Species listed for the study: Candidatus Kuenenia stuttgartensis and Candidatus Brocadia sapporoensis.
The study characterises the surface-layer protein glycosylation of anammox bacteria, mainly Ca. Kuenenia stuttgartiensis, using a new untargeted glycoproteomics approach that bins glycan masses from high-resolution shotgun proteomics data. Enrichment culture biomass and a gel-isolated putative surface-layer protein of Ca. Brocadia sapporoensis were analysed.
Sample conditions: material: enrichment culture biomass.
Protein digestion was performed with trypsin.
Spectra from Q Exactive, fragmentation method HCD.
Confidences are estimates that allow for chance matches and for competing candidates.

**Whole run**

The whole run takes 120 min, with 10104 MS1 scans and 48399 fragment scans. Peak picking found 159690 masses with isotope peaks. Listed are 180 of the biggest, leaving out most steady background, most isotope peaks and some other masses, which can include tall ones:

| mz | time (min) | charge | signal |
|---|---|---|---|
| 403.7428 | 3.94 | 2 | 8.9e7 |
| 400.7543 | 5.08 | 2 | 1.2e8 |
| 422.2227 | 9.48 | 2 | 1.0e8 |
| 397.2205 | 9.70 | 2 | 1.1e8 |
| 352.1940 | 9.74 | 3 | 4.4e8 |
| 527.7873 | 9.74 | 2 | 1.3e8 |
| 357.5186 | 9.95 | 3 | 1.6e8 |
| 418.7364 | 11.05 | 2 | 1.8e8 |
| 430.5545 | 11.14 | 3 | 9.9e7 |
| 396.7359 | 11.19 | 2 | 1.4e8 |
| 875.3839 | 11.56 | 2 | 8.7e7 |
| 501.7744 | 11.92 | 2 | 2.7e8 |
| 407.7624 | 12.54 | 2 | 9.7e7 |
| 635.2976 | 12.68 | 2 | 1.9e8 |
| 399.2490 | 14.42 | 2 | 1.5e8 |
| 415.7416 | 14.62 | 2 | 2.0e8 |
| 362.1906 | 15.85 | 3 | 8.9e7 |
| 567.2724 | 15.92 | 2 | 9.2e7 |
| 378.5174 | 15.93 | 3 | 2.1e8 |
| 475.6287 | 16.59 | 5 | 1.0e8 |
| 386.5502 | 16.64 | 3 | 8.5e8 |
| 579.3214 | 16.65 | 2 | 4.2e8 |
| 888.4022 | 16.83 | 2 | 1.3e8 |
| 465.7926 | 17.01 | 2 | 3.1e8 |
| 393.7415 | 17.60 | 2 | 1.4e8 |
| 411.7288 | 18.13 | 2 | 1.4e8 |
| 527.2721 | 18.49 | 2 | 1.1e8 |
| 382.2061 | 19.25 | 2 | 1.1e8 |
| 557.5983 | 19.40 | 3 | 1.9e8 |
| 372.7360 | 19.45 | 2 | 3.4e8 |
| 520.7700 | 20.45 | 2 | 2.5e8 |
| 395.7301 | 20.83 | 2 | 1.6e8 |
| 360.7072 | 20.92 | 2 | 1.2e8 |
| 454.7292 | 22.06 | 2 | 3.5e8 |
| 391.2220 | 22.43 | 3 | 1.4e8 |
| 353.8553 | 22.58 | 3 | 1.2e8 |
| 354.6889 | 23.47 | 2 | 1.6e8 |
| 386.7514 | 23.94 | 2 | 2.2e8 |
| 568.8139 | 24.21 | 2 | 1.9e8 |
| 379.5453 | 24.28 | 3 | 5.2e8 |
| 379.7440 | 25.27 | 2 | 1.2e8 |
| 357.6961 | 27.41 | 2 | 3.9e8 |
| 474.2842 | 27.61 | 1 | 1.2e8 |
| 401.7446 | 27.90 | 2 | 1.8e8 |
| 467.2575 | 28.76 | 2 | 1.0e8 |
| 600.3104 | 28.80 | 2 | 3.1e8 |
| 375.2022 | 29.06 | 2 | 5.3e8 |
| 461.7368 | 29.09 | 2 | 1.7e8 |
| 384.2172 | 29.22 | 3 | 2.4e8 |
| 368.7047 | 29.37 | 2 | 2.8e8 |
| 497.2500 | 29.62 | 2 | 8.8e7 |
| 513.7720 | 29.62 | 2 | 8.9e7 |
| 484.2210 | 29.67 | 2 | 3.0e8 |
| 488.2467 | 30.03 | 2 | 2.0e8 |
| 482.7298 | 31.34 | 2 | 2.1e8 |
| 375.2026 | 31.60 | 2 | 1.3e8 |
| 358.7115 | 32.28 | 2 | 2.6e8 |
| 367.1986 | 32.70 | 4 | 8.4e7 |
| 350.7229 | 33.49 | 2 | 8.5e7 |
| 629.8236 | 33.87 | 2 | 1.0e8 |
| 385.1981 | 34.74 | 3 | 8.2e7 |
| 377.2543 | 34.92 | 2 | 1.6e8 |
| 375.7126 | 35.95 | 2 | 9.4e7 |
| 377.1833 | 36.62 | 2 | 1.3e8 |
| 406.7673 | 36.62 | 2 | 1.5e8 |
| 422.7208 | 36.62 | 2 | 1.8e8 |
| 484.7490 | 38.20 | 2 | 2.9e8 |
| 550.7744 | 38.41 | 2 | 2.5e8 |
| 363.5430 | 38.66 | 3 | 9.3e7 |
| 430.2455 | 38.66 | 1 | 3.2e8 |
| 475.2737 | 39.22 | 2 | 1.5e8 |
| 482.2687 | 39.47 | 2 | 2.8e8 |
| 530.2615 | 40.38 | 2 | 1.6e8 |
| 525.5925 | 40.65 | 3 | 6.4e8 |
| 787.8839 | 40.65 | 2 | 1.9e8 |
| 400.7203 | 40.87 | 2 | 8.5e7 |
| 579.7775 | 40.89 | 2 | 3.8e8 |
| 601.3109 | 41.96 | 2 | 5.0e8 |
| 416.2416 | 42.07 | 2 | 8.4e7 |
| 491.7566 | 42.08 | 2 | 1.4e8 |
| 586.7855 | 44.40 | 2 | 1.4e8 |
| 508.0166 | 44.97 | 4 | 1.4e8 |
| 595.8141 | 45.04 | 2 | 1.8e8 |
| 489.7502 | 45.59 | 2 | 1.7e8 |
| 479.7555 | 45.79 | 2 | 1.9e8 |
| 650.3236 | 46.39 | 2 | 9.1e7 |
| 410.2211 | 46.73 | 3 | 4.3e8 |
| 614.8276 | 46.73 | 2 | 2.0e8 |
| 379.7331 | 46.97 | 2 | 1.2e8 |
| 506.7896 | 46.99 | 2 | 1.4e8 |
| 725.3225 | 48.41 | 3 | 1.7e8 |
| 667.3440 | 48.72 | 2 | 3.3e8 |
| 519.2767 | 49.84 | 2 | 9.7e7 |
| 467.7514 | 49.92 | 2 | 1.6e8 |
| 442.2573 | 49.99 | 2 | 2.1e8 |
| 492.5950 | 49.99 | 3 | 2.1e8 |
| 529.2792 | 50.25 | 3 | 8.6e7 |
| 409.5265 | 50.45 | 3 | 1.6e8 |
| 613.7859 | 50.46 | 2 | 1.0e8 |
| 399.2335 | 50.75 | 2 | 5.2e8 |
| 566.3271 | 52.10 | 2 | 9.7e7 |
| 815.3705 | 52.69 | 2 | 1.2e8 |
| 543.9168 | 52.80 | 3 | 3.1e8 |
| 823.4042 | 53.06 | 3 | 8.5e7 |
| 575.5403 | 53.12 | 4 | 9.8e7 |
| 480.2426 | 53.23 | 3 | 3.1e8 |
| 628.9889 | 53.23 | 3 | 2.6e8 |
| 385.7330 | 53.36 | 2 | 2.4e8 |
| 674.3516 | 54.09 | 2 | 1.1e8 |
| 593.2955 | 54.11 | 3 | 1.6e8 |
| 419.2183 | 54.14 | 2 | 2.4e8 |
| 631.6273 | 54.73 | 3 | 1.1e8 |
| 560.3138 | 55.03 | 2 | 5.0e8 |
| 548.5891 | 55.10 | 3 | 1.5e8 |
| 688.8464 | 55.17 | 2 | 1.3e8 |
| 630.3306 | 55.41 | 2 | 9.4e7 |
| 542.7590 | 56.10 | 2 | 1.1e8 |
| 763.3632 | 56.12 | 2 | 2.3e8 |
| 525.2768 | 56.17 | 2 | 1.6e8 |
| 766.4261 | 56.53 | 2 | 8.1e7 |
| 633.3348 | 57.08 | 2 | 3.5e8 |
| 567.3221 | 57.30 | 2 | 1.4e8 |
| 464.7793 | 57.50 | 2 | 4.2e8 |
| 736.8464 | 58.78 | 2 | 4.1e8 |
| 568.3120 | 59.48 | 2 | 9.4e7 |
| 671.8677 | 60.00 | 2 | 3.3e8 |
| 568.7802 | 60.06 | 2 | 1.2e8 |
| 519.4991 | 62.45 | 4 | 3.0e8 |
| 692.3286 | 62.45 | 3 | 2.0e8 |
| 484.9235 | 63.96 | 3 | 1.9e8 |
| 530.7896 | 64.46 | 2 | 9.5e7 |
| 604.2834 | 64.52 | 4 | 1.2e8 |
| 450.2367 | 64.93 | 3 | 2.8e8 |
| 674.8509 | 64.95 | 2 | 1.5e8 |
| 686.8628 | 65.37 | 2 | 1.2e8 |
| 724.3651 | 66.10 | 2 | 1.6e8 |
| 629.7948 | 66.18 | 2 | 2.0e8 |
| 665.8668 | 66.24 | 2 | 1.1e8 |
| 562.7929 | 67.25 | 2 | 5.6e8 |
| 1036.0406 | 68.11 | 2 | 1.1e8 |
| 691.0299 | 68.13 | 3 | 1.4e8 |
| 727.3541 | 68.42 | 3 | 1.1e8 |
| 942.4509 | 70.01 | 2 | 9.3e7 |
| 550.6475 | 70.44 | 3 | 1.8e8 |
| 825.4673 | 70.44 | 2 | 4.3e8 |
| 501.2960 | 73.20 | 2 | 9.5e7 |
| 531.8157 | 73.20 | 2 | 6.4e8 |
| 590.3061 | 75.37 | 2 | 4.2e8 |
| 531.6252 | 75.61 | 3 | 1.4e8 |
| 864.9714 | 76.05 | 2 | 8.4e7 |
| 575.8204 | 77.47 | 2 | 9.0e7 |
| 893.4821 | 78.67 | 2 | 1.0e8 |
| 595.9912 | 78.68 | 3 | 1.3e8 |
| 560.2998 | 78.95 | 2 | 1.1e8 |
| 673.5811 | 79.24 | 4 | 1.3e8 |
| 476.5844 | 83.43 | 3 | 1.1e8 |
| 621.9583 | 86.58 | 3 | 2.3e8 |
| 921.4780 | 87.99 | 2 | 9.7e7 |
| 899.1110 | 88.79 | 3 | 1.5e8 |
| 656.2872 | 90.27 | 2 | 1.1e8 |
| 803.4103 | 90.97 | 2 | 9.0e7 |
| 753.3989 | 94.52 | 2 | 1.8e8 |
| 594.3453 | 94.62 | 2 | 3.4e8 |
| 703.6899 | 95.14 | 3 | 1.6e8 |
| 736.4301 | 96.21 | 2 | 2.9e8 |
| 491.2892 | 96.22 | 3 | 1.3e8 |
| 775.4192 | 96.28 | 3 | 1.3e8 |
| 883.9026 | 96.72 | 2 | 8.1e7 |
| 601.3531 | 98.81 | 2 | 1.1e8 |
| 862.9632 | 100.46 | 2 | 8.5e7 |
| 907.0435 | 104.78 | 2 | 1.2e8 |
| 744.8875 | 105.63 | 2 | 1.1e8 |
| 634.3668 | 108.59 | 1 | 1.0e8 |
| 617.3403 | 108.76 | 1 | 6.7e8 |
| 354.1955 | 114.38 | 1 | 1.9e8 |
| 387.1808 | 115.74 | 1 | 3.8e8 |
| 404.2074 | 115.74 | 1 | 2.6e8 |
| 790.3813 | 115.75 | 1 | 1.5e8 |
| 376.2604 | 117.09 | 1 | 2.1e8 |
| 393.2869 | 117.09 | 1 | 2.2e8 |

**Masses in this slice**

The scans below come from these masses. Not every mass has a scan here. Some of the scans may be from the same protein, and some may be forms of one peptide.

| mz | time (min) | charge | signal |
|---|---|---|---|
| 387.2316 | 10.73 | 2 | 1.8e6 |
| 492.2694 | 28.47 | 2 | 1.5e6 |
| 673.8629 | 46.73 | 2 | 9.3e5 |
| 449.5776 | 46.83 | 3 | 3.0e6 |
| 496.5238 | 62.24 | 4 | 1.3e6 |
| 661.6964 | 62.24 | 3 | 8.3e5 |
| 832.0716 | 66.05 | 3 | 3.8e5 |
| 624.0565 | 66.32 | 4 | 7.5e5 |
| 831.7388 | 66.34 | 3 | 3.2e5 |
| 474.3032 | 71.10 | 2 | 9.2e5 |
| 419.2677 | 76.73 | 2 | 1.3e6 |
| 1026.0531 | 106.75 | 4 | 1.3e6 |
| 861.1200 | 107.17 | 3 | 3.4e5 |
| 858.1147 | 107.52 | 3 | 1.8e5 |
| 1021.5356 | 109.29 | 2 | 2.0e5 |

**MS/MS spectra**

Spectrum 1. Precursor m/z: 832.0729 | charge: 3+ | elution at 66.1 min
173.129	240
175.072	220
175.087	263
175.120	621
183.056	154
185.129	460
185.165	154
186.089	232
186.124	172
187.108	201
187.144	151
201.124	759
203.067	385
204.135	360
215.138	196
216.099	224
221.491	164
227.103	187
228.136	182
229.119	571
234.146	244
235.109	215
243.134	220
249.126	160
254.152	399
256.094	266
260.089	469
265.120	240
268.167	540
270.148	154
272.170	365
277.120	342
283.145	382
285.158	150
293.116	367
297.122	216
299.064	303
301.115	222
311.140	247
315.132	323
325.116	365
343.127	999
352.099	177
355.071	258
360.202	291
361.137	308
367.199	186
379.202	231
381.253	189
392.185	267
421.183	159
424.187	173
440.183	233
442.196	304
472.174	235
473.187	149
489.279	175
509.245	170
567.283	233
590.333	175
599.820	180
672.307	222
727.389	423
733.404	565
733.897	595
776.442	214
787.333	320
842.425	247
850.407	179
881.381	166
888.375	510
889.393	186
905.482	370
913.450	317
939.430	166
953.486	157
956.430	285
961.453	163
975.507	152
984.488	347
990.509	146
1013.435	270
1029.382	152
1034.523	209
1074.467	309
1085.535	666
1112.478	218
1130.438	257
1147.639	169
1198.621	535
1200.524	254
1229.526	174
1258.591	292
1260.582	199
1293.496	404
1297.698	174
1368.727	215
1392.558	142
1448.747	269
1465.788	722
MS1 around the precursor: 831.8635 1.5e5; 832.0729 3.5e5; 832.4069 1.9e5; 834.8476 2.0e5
Top hit: SDGTVEYFEPAVLTAADHNSNKK isolated at M+1
Confidence in the match: very high
Annotated peaks: a2 at 175.072; b2 at 203.067; b3 at 260.089; internal PAV at 268.167; b4-H2O at 343.127; b4 at 361.137; internal PAVL at 381.253; internal VEY at 392.185; internal EYF at 440.183; b5-H2O at 442.196; y5 at 590.333; y11++ at 599.820; y6 at 727.389; y14++ at 733.404; y7 at 842.425; b8-H2O at 881.381; y8 at 913.450; y9 at 984.488; y10 at 1085.535; y11 at 1198.621; y12 at 1297.698; y13 at 1368.727; y14-NH3 at 1448.747; y14 at 1465.788

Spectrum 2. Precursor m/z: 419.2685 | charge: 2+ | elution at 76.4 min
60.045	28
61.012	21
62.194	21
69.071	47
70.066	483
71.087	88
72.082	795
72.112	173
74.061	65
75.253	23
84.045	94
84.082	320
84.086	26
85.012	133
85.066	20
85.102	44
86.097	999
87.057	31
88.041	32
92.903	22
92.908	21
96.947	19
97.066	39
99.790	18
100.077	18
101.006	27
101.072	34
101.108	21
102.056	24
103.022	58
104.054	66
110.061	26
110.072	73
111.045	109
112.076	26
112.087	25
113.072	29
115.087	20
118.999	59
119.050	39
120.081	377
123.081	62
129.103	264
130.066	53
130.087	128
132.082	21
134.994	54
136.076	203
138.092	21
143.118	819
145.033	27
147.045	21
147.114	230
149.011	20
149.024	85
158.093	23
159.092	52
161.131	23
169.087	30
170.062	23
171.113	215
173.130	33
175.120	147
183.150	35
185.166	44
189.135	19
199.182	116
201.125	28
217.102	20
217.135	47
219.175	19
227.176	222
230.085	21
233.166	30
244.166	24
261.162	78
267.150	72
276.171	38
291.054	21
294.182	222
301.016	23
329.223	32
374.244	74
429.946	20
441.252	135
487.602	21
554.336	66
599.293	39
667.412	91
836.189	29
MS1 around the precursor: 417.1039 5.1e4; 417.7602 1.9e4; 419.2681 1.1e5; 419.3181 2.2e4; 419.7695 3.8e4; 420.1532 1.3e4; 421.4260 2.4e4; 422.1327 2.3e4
Top hit: AVLLFFK
Confidence in the match: very high
Annotated peaks: immonium V at 72.082; immonium K-NH3 at 84.082; immonium L/I at 86.097; immonium K at 101.108; immonium F at 120.081; y1-H2O at 129.103; y1-NH3 at 130.087; a2 at 143.118; y1 at 147.114; b2 at 171.113; internal LL-CO at 199.182; internal LL at 227.176; internal LF-CO at 233.166; internal LF at 261.162; y2-H2O at 276.171; y2 at 294.182; internal LLF at 374.244; y3 at 441.252; y4 at 554.336

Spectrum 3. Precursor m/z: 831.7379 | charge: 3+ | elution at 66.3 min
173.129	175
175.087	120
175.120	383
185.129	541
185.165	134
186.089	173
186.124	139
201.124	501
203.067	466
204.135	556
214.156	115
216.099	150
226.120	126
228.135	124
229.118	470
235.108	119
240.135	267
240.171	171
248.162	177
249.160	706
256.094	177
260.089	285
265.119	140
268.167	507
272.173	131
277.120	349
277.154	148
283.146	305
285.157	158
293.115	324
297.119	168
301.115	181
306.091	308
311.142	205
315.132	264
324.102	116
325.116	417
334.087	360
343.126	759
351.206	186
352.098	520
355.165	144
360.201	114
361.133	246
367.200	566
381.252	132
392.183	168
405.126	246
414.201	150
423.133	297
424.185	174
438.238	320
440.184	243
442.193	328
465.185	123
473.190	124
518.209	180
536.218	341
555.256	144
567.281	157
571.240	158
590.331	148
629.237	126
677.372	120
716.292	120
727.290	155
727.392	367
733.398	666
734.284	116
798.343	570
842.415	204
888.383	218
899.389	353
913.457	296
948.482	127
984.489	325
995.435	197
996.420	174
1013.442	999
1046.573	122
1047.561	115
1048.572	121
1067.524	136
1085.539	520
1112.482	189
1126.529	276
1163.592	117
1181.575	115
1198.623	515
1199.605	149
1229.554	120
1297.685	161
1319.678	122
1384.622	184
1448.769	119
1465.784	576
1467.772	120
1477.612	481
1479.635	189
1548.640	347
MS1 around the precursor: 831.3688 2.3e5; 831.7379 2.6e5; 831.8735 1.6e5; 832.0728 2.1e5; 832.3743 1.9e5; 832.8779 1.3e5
Top hit: SDGTVEYFEPAVLTAADHNSNKK
Confidence in the match: very high
Annotated peaks: b2 at 203.067; b3 at 260.089; internal PAV at 268.167; b4-H2O at 343.126; b4 at 361.133; internal PAVL at 381.252; internal VEY at 392.183; internal EYF at 440.184; b5-H2O at 442.193; b6-H2O at 571.240; y5 at 590.331; y6 at 727.392; y14++ at 733.398; y7 at 842.415; b8 at 899.389; y8 at 913.457; y9 at 984.489; y10-H2O at 1067.524; y10 at 1085.539; y11 at 1198.623; y12 at 1297.685; y14-NH3 at 1448.769; y14 at 1465.784

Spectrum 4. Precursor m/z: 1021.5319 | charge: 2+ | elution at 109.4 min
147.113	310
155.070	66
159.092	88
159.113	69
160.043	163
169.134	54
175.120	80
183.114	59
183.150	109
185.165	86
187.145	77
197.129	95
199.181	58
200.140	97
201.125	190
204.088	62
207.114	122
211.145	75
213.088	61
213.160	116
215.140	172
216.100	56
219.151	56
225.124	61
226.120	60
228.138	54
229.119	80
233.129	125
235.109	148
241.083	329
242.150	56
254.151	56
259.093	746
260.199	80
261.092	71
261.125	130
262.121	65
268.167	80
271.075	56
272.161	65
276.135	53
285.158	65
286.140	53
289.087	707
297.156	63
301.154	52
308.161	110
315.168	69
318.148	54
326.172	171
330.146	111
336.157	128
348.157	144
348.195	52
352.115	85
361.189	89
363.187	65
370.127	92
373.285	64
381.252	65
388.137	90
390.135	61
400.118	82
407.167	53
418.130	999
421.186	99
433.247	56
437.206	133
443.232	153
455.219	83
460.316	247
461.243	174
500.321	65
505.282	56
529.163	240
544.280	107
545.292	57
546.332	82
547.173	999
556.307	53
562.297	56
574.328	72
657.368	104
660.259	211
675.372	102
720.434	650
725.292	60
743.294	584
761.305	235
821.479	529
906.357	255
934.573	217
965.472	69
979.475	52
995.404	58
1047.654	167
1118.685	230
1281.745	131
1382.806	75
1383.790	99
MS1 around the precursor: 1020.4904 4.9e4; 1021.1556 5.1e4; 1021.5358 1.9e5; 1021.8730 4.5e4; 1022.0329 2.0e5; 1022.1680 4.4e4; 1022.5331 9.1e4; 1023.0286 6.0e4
Top hit: (+27.99)-MEEELTYALITPYSLLK
Confidence in the match: high
Annotated peaks: y1 at 147.113; b1 at 160.043; internal SL-H2O at 183.114; internal LT-CO at 187.145; internal LT-H2O at 197.129; internal SL at 201.125; internal YA-CO at 207.114; internal LT at 215.140; internal PY-CO at 233.129; internal YA at 235.109; internal EE-H2O at 241.083; internal EE at 259.093; y2 at 260.199; a2 at 261.092; internal PY at 261.125; b2-H2O at 271.075; b2 at 289.087; internal TYA-H2O at 318.148; internal PYS-H2O at 330.146; internal TYA at 336.157; internal PYS at 348.157; internal YAL at 348.195; internal EEE-H2O at 370.127; y3 at 373.285; internal EEE at 388.137; a3 at 390.135; b3-H2O at 400.118; b3 at 418.130; y4 at 460.316; internal PYSL at 461.243; b4-H2O at 529.163; b4 at 547.173; internal PYSLL at 574.328; b5 at 660.259; y6 at 720.434; b6-H2O at 743.294; b6 at 761.305; y7 at 821.479; b7-H2O at 906.357; y8 at 934.573; b8 at 995.404; y9 at 1047.654; y10 at 1118.685; y11 at 1281.745; y12 at 1382.806

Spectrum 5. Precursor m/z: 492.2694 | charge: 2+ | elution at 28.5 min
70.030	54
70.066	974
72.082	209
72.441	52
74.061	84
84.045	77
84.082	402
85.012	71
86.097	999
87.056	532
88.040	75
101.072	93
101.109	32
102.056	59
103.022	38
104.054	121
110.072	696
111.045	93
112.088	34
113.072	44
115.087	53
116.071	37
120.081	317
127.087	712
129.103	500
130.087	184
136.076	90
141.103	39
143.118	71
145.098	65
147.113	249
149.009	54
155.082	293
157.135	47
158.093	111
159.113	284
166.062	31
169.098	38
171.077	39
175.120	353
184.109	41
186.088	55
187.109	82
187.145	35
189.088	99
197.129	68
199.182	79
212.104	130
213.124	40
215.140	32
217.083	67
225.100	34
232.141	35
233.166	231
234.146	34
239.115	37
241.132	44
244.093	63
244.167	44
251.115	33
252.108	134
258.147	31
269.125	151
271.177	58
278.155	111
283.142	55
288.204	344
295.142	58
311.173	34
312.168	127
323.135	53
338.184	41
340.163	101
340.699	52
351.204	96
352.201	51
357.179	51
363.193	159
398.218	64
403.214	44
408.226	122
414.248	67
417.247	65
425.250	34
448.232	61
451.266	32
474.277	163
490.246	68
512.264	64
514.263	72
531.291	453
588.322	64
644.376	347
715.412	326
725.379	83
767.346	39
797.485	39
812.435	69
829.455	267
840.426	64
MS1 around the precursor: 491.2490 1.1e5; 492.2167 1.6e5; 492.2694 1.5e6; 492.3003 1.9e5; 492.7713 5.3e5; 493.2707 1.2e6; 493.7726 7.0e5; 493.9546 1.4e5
Top hit: GPNAINEIR
Confidence in the match: very high
Annotated peaks: immonium P at 70.066; immonium E-H2O at 84.045; immonium L/I at 86.097; immonium N at 87.056; immonium E at 102.056; immonium R-NH3 at 112.088; a2 at 127.087; b2 at 155.082; y1-NH3 at 158.093; y1 at 175.120; internal PN-CO at 184.109; internal NA at 186.088; internal PN at 212.104; a3 at 241.132; internal NE at 244.093; b3-H2O at 251.115; b3 at 269.125; y2-NH3 at 271.177; internal PNA at 283.142; y2 at 288.204; a4 at 312.168; b4-NH3 at 323.135; b4 at 340.163; internal INE at 357.179; y3 at 417.247; y4-NH3 at 514.263; y4 at 531.291; y5 at 644.376; y6 at 715.412; y7-NH3 at 812.435; y7 at 829.455

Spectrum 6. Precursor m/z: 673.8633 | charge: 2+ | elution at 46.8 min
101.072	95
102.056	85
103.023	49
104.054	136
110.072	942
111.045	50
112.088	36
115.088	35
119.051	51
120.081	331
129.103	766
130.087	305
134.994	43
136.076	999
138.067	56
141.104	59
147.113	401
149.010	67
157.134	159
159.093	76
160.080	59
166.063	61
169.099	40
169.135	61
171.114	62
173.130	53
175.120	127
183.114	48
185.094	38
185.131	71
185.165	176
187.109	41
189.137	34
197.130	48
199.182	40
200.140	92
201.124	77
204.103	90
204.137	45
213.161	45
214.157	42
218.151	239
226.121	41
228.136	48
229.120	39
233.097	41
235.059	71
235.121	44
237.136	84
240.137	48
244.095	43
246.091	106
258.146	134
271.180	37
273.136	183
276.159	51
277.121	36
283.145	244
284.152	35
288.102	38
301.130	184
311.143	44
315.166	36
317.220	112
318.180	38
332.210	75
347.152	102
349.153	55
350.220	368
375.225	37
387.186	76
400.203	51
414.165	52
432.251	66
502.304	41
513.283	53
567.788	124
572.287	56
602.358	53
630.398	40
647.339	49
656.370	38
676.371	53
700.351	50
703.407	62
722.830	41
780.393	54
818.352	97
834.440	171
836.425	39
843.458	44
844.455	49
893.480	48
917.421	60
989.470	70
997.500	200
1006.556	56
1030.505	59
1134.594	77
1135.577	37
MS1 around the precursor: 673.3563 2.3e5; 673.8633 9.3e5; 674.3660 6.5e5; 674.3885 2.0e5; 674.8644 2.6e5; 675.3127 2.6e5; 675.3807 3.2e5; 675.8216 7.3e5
Top hit: IVHYMTGLDVAK
Confidence in the match: very high
Annotated peaks: immonium M at 104.054; immonium H at 110.072; y1-H2O at 129.103; y1-NH3 at 130.087; immonium Y at 136.076; y1 at 147.113; internal GL at 171.114; a2 at 185.165; y2-H2O at 200.140; y2-NH3 at 201.124; b2 at 213.161; y2 at 218.151; internal LD at 229.120; internal MT at 233.097; internal VH at 237.136; internal HY-CO at 273.136; internal HY at 301.130; y3 at 317.220; b3-H2O at 332.210; b3 at 350.220; internal TGLD at 387.186; internal VHY at 400.203; y4 at 432.251; b4 at 513.283; y10++ at 567.788; y6 at 602.358; y7 at 703.407; y8 at 834.440; y9 at 997.500; b9 at 1030.505

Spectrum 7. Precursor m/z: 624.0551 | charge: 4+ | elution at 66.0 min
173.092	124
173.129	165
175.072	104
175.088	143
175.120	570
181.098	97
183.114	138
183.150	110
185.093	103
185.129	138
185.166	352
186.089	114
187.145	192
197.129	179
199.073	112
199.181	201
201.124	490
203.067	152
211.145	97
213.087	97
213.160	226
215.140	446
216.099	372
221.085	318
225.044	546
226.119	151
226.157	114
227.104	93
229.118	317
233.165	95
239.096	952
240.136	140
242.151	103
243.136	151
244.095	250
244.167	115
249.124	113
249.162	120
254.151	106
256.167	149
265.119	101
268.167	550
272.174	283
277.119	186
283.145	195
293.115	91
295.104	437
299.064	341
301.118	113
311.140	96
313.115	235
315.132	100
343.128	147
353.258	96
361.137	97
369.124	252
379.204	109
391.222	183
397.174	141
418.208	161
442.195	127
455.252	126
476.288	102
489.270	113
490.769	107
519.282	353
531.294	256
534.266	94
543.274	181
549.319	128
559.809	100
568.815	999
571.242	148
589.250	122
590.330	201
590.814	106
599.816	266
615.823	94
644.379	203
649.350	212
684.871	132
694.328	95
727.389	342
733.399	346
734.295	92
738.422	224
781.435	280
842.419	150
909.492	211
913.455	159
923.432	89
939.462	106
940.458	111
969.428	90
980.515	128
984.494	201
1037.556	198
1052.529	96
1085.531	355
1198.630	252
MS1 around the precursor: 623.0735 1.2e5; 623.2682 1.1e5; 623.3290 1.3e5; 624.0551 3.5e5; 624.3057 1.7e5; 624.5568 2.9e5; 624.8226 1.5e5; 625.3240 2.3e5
The same neutral mass as scan 3, in a different charge state and at about the same time. The peaks in common include that scan's y5, y6, y7, y8, y9, y10, y11 and y14++.
Top hit: SDGTVEYFEPAVLTAADHNSNKK
Confidence in the match: very high
Annotated peaks: a2 at 175.072; b2 at 203.067; y6+++ at 243.136; internal PAV at 268.167; b4-H2O at 343.128; b4 at 361.137; b5-H2O at 442.195; y4 at 476.288; y14+++ at 489.270; y10-H2O++ at 534.266; y10++ at 543.274; b6-H2O at 571.242; b6 at 589.250; y5 at 590.330; y11-H2O++ at 590.814; y11++ at 599.816; y12++ at 649.350; y13++ at 684.871; y6 at 727.389; y14++ at 733.399; b7-H2O at 734.295; y7 at 842.419; y8 at 913.455; y9 at 984.494; y10 at 1085.531; y11 at 1198.630

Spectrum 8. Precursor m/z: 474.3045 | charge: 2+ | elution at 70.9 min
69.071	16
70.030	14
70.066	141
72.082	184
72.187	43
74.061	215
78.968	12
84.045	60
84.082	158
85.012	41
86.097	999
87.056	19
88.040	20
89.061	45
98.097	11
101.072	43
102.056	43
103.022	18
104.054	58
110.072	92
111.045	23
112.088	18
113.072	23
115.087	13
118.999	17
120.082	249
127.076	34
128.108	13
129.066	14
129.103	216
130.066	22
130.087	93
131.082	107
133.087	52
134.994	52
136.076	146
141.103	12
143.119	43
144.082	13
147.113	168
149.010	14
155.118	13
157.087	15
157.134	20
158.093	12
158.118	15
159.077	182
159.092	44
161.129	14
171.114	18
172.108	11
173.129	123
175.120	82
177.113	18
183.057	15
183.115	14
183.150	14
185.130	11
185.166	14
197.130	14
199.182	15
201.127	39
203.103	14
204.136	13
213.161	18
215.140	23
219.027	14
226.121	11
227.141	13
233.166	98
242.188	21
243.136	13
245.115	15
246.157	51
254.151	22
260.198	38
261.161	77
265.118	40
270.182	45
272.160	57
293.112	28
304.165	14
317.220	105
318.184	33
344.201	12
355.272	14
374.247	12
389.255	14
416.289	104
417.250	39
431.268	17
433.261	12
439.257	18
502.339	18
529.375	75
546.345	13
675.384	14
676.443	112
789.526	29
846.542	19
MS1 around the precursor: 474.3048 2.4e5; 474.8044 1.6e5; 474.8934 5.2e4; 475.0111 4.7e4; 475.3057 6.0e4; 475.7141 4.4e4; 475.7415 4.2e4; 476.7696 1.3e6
Top hit: TGLFIVGIK
Confidence in the match: very high
Annotated peaks: immonium V at 72.082; a1 at 74.061; immonium K-NH3 at 84.082; immonium L/I at 86.097; immonium F at 120.082; y1-H2O at 129.103; y1-NH3 at 130.087; a2 at 131.082; internal GL-CO at 143.119; y1 at 147.113; b2 at 159.077; internal GL at 171.114; internal IV-CO at 185.166; internal IV at 213.161; internal LF-CO at 233.166; y2-H2O at 242.188; b3-H2O at 254.151; y2 at 260.198; internal LF at 261.161; internal IVG at 270.182; b3 at 272.160; y3 at 317.220; internal GLF at 318.184; internal LFI at 374.247; y4 at 416.289; internal FIVG at 417.250; internal GLFI at 431.268; y5 at 529.375; y6 at 676.443; y7 at 789.526; y8 at 846.542

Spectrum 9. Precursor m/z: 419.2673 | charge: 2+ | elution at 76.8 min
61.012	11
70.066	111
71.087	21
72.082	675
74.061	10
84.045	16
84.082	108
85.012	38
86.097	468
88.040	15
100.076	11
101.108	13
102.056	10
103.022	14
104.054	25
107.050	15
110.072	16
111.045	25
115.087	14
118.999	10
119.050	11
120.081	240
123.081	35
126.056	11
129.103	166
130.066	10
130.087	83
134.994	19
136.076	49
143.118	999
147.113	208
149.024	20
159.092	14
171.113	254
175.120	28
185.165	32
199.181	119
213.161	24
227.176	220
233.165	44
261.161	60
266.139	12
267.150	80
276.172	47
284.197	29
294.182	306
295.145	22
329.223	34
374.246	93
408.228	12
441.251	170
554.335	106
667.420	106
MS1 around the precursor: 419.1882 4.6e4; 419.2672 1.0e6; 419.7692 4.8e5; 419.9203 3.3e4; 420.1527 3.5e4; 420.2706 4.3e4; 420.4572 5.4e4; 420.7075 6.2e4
The same precursor as scan 2 and at about the same time. Recurring here: scan 2's b2, y1, y2, y3 and y4.
Top hit: AVLLFFK
Confidence in the match: very high
Annotated peaks: immonium V at 72.082; immonium K-NH3 at 84.082; immonium L/I at 86.097; immonium K at 101.108; immonium F at 120.081; y1-H2O at 129.103; y1-NH3 at 130.087; a2 at 143.118; y1 at 147.113; b2 at 171.113; internal VL-CO at 185.165; internal LL-CO at 199.181; internal VL at 213.161; internal LL at 227.176; internal LF-CO at 233.165; internal LF at 261.161; internal FF-CO at 267.150; y2-H2O at 276.172; b3 at 284.197; y2 at 294.182; internal FF at 295.145; internal LLF at 374.246; internal LFF at 408.228; y3 at 441.251; y4 at 554.335; y5 at 667.420

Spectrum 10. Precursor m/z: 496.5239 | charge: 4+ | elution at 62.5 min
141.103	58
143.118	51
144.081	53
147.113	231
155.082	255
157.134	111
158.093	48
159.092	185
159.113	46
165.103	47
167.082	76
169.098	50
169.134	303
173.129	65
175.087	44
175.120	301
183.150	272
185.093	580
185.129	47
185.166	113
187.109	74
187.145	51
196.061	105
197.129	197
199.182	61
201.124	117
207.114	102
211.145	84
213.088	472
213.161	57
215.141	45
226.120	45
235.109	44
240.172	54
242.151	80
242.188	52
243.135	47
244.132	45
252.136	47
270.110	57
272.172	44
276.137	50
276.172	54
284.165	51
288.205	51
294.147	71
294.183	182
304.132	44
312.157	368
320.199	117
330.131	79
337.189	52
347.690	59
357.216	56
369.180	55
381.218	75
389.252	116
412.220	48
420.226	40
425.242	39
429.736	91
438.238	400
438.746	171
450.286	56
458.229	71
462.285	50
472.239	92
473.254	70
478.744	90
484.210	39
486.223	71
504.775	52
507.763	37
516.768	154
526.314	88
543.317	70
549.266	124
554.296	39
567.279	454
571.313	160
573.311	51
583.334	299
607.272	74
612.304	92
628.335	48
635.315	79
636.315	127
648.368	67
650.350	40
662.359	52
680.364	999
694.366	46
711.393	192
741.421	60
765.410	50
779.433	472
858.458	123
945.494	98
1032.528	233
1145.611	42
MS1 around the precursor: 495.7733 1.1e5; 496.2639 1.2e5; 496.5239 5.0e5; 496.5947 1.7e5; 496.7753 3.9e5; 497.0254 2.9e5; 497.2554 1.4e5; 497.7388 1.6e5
Top hit: LKDDVIGPISSFQGHTIR
Confidence in the match: very high
Annotated peaks: y1-NH3 at 158.093; y1 at 175.120; b2 at 242.188; y2 at 288.205; internal DDV at 330.131; y6-NH3++ at 347.690; b3 at 357.216; y3 at 389.252; y7++ at 429.736; internal KDDV at 458.229; b4 at 472.239; y8++ at 473.254; y9-H2O++ at 507.763; y9++ at 516.768; y4 at 526.314; a5 at 543.317; b5 at 571.313; y10++ at 573.311; y5 at 583.334; b12-NH3++ at 628.335; y12++ at 650.350; y6-NH3 at 694.366; y6 at 711.393; b7 at 741.421; y7 at 858.458; y8 at 945.494; y9 at 1032.528; y10 at 1145.611

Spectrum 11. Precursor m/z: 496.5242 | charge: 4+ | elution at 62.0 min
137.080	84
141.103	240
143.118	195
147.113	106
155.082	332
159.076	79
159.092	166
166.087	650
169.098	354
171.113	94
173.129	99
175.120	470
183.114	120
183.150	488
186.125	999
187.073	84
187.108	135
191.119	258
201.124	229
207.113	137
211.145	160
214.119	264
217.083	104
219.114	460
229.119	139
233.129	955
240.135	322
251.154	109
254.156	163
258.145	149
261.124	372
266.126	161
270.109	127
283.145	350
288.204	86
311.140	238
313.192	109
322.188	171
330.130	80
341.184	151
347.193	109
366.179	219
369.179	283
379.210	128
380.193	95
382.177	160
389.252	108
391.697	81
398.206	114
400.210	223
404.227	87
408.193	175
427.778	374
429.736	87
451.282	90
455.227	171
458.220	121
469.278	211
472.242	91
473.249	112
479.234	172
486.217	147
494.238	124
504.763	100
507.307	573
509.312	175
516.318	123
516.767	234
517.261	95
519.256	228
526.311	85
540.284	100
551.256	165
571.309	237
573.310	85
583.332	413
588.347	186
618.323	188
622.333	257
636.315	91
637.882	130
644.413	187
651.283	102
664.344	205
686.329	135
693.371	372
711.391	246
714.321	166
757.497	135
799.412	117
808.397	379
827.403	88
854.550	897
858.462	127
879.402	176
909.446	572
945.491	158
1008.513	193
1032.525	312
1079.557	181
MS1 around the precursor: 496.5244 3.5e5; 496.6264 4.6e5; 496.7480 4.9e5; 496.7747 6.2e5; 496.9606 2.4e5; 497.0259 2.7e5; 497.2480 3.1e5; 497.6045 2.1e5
The same precursor as scan 10 and at about the same time. Recurring here: scan 10's y6, y7, y7++, y8, y8++, y9, y9++ and y10++.
Top hit: LKDDVIGPISSFQGHTIR
Confidence in the match: very high
Annotated peaks: y1 at 175.120; y3-H2O++ at 186.125; y2 at 288.204; y6-H2O++ at 347.193; y3 at 389.252; y7++ at 429.736; b4 at 472.242; y8++ at 473.249; y9++ at 516.767; y4 at 526.311; b5 at 571.309; y10++ at 573.310; y5 at 583.332; y6 at 711.391; y7 at 858.462; y8 at 945.491; y9 at 1032.525

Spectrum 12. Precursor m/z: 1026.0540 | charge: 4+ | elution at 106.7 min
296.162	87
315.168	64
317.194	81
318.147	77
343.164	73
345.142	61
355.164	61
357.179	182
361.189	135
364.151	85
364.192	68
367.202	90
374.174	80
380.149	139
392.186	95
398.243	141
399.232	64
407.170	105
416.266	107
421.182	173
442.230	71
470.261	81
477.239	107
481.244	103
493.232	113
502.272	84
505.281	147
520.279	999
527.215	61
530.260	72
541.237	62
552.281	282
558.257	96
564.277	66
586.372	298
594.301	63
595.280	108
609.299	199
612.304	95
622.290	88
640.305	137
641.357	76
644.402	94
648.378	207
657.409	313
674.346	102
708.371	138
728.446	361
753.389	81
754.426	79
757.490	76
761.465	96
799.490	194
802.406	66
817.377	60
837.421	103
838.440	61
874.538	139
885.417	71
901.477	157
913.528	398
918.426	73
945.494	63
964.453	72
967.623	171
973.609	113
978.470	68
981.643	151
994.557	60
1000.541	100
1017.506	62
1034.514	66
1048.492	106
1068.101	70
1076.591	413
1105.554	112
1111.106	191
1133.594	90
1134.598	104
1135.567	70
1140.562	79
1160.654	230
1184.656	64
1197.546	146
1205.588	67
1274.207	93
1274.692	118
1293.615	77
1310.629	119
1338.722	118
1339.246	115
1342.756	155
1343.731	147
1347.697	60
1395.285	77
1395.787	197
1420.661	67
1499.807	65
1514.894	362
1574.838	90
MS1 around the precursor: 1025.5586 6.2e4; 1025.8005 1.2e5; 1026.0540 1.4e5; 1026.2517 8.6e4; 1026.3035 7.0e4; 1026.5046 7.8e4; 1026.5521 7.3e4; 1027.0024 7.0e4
Top hit: LFTDYLTNDGGILENIVSFSEGAKPETTLVILKPFEK isolated at M+2
Confidence in the match: high
Annotated peaks: internal DGGI at 343.164; internal SEGA at 345.142; internal LEN at 357.179; internal FTD at 364.151; internal PFE at 374.174; internal TDY at 380.149; internal DYL at 392.186; internal ILEN at 470.261; b4 at 477.239; internal TDYL at 493.232; y4-H2O at 502.272; y4 at 520.279; internal FTDY at 527.215; a5 at 612.304; b5-H2O at 622.290; b5 at 640.305; internal PETTLV at 641.357; y5 at 648.378; b6 at 753.389; y6 at 761.465; y7 at 874.538; y8 at 973.609; y20++ at 1111.106; y21++ at 1160.654; b11 at 1197.546; y23++ at 1274.207; b12-NH3 at 1293.615; b12 at 1310.629; y24++ at 1338.722; y25++ at 1395.285; y25++ isotope at 1395.787; y28-H2O++ at 1499.807; y13 at 1514.894

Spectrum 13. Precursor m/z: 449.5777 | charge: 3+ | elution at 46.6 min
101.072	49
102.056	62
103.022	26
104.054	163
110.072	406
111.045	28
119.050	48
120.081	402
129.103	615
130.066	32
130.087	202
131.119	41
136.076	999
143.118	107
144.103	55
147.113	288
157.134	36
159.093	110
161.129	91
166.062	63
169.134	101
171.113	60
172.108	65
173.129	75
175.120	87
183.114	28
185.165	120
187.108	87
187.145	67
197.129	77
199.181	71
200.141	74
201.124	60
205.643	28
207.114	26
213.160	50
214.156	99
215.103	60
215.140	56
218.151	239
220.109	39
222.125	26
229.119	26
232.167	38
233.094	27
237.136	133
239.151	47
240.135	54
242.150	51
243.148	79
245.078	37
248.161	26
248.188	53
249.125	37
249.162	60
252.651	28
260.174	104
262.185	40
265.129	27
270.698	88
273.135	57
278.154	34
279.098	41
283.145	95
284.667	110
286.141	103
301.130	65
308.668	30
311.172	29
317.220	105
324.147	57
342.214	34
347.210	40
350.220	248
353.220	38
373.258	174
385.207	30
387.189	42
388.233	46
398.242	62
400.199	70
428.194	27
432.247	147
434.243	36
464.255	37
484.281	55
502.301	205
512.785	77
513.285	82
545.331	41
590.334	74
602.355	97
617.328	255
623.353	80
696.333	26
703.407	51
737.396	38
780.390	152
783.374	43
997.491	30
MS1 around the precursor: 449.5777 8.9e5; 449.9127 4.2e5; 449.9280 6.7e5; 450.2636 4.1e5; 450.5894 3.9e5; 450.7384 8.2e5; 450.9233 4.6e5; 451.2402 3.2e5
The same neutral mass as scan 6, in a different charge state and at about the same time. The peaks in common include that scan's b3, b4, y1, y2, y3, y4, y6 and y7.
Top hit: IVHYMTGLDVAK
Confidence in the match: very high
Annotated peaks: immonium M at 104.054; immonium H at 110.072; y1-H2O at 129.103; y1-NH3 at 130.087; immonium Y at 136.076; y1 at 147.113; a2 at 185.165; y2-H2O at 200.141; y2-NH3 at 201.124; b2 at 213.160; y2 at 218.151; internal GLD at 286.141; y3 at 317.220; b3 at 350.220; internal GLDV at 385.207; internal TGLD at 387.189; internal VHY at 400.199; y4 at 432.247; b4 at 513.285; y5 at 545.331; y6 at 602.355; y11++ at 617.328; y7 at 703.407

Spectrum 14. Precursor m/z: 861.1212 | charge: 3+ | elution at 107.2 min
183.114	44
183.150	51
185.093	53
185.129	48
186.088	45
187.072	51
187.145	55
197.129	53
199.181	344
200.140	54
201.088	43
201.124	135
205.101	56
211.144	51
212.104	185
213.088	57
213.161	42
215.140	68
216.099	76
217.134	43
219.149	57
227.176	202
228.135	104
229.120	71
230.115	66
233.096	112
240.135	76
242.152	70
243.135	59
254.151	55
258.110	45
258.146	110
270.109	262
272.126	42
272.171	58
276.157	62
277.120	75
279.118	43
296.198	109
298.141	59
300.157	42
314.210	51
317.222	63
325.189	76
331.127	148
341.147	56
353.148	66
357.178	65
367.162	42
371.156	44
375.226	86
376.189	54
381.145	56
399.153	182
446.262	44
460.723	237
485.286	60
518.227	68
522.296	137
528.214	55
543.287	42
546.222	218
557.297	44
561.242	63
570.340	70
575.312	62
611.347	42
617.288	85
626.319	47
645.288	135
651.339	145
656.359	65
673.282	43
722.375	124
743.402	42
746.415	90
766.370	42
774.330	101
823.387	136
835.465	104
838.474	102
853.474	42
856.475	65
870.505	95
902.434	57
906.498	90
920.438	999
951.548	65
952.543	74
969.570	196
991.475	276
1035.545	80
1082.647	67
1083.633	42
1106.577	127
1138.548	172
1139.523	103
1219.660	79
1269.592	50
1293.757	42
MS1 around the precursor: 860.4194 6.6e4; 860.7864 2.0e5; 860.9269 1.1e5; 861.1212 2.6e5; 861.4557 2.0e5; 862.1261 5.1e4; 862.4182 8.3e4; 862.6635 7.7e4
Top hit: LLSLSNLEVIGATMFAPGDEFVEK isolated at M+1
Confidence in the match: very high
Annotated peaks: internal LS-H2O at 183.114; a2 at 199.181; internal NL-CO at 200.140; internal LS at 201.124; internal TM-CO at 205.101; internal GAT-H2O at 212.104; internal VI at 213.161; internal LE-CO at 215.140; b2 at 227.176; internal NL at 228.135; internal EV at 229.120; internal GAT at 230.115; internal TM at 233.096; internal IGA at 242.152; internal LE at 243.135; y2-H2O at 258.146; internal PGD at 270.109; y2 at 276.157; internal EF at 277.120; internal MF at 279.118; b3-H2O at 296.198; b3 at 314.210; internal APGD at 341.147; internal NLE at 357.178; y3 at 375.226; internal EFV at 376.189; internal PGDE at 399.153; y8++ at 460.723; y4 at 522.296; internal PGDEF at 546.222; b6-NH3 at 611.347; internal PGDEFV at 645.288; y5 at 651.339; y6 at 766.370; y7 at 823.387; b8-NH3 at 853.474; b8 at 870.505; y8-H2O at 902.434; y8 at 920.438; b9-H2O at 951.548; b9-NH3 at 952.543; b9 at 969.570; y9 at 991.475; b10 at 1082.647; y10 at 1138.548; y11 at 1269.592; b13-H2O at 1293.757

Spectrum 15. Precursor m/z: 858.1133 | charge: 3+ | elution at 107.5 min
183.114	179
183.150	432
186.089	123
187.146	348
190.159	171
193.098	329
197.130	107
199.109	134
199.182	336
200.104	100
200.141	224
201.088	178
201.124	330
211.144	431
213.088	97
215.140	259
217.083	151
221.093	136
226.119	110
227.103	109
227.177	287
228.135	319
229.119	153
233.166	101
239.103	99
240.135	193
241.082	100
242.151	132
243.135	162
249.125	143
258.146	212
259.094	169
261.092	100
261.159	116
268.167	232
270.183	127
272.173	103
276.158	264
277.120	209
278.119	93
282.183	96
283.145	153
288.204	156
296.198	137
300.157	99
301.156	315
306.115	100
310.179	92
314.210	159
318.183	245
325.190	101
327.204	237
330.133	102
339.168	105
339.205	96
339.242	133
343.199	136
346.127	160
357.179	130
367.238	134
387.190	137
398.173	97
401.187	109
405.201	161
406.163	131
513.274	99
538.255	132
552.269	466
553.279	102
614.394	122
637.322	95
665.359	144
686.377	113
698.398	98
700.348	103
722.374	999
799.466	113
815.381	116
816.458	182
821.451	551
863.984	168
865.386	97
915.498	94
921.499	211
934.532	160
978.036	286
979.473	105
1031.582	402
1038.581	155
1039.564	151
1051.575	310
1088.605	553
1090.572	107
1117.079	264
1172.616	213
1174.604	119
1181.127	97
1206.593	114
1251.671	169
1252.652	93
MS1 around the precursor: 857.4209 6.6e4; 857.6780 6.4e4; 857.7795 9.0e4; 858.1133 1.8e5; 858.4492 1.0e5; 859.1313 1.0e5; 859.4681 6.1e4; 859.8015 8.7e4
Top hit: LLSMSIAQAEEFYGPLVGIFEEK isolated at M+1
Confidence in the match: very high
Annotated peaks: a2 at 199.182; b2 at 227.177; y2-H2O at 258.146; internal GPL at 268.167; internal LVG at 270.183; y2 at 276.158; b3-H2O at 296.198; internal SMS at 306.115; b3 at 314.210; internal GIF at 318.183; internal AEE at 330.133; internal GPLV at 367.238; y3-H2O at 387.190; y3 at 405.201; internal EEF at 406.163; y4 at 552.269; y5 at 665.359; b7-H2O at 698.398; y6 at 722.374; y7 at 821.451; b9 at 915.498; y8 at 934.532; y9 at 1031.582; y10 at 1088.605; y11 at 1251.671

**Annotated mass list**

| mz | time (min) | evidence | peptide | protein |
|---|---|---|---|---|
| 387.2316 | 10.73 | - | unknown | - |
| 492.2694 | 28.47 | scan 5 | GPNAINEIR | ndk |
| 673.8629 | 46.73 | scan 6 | IVHYMTGLDVAK | ndk |
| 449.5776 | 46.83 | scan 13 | IVHYMTGLDVAK | ndk |
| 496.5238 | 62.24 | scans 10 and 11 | LKDDVIGPISSFQGHTIR | ndk |
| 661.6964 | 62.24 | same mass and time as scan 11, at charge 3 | LKDDVIGPISSFQGHTIR | ndk |
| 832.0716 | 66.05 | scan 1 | SDGTVEYFEPAVLTAADHNSNKK isolated at M+1 | ndk |
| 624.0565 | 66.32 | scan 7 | SDGTVEYFEPAVLTAADHNSNKK | ndk |
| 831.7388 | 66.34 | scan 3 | SDGTVEYFEPAVLTAADHNSNKK | ndk |
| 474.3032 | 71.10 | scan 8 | TGLFIVGIK | ndk |
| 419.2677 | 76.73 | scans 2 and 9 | AVLLFFK | ndk |
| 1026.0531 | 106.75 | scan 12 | LFTDYLTNDGGILENIVSFSEGAKPETTLVILKPFEK isolated at M+2 | ndk |
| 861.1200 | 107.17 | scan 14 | LLSLSNLEVIGATMFAPGDEFVEK isolated at M+1 | ndk |
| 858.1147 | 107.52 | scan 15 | LLSMSIAQAEEFYGPLVGIFEEK isolated at M+1 | ndk |
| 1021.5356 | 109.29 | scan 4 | (+27.99)-MEEELTYALITPYSLLK | ndk |

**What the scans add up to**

- Scans 1, 2, 3, 4, 5, 6, 7, 8, 9, 10, 11, 12, 13, 14 and 15: 10 peptides of Nucleoside diphosphate kinase (ndk, Q1PZI4, Kuenenia stuttgartiensis). These scans cover residues 1-17, 27-50, 88-94, 102-119, 129-151, 155-191, 206-237, 289-300 and 321-329 of its 396 residues.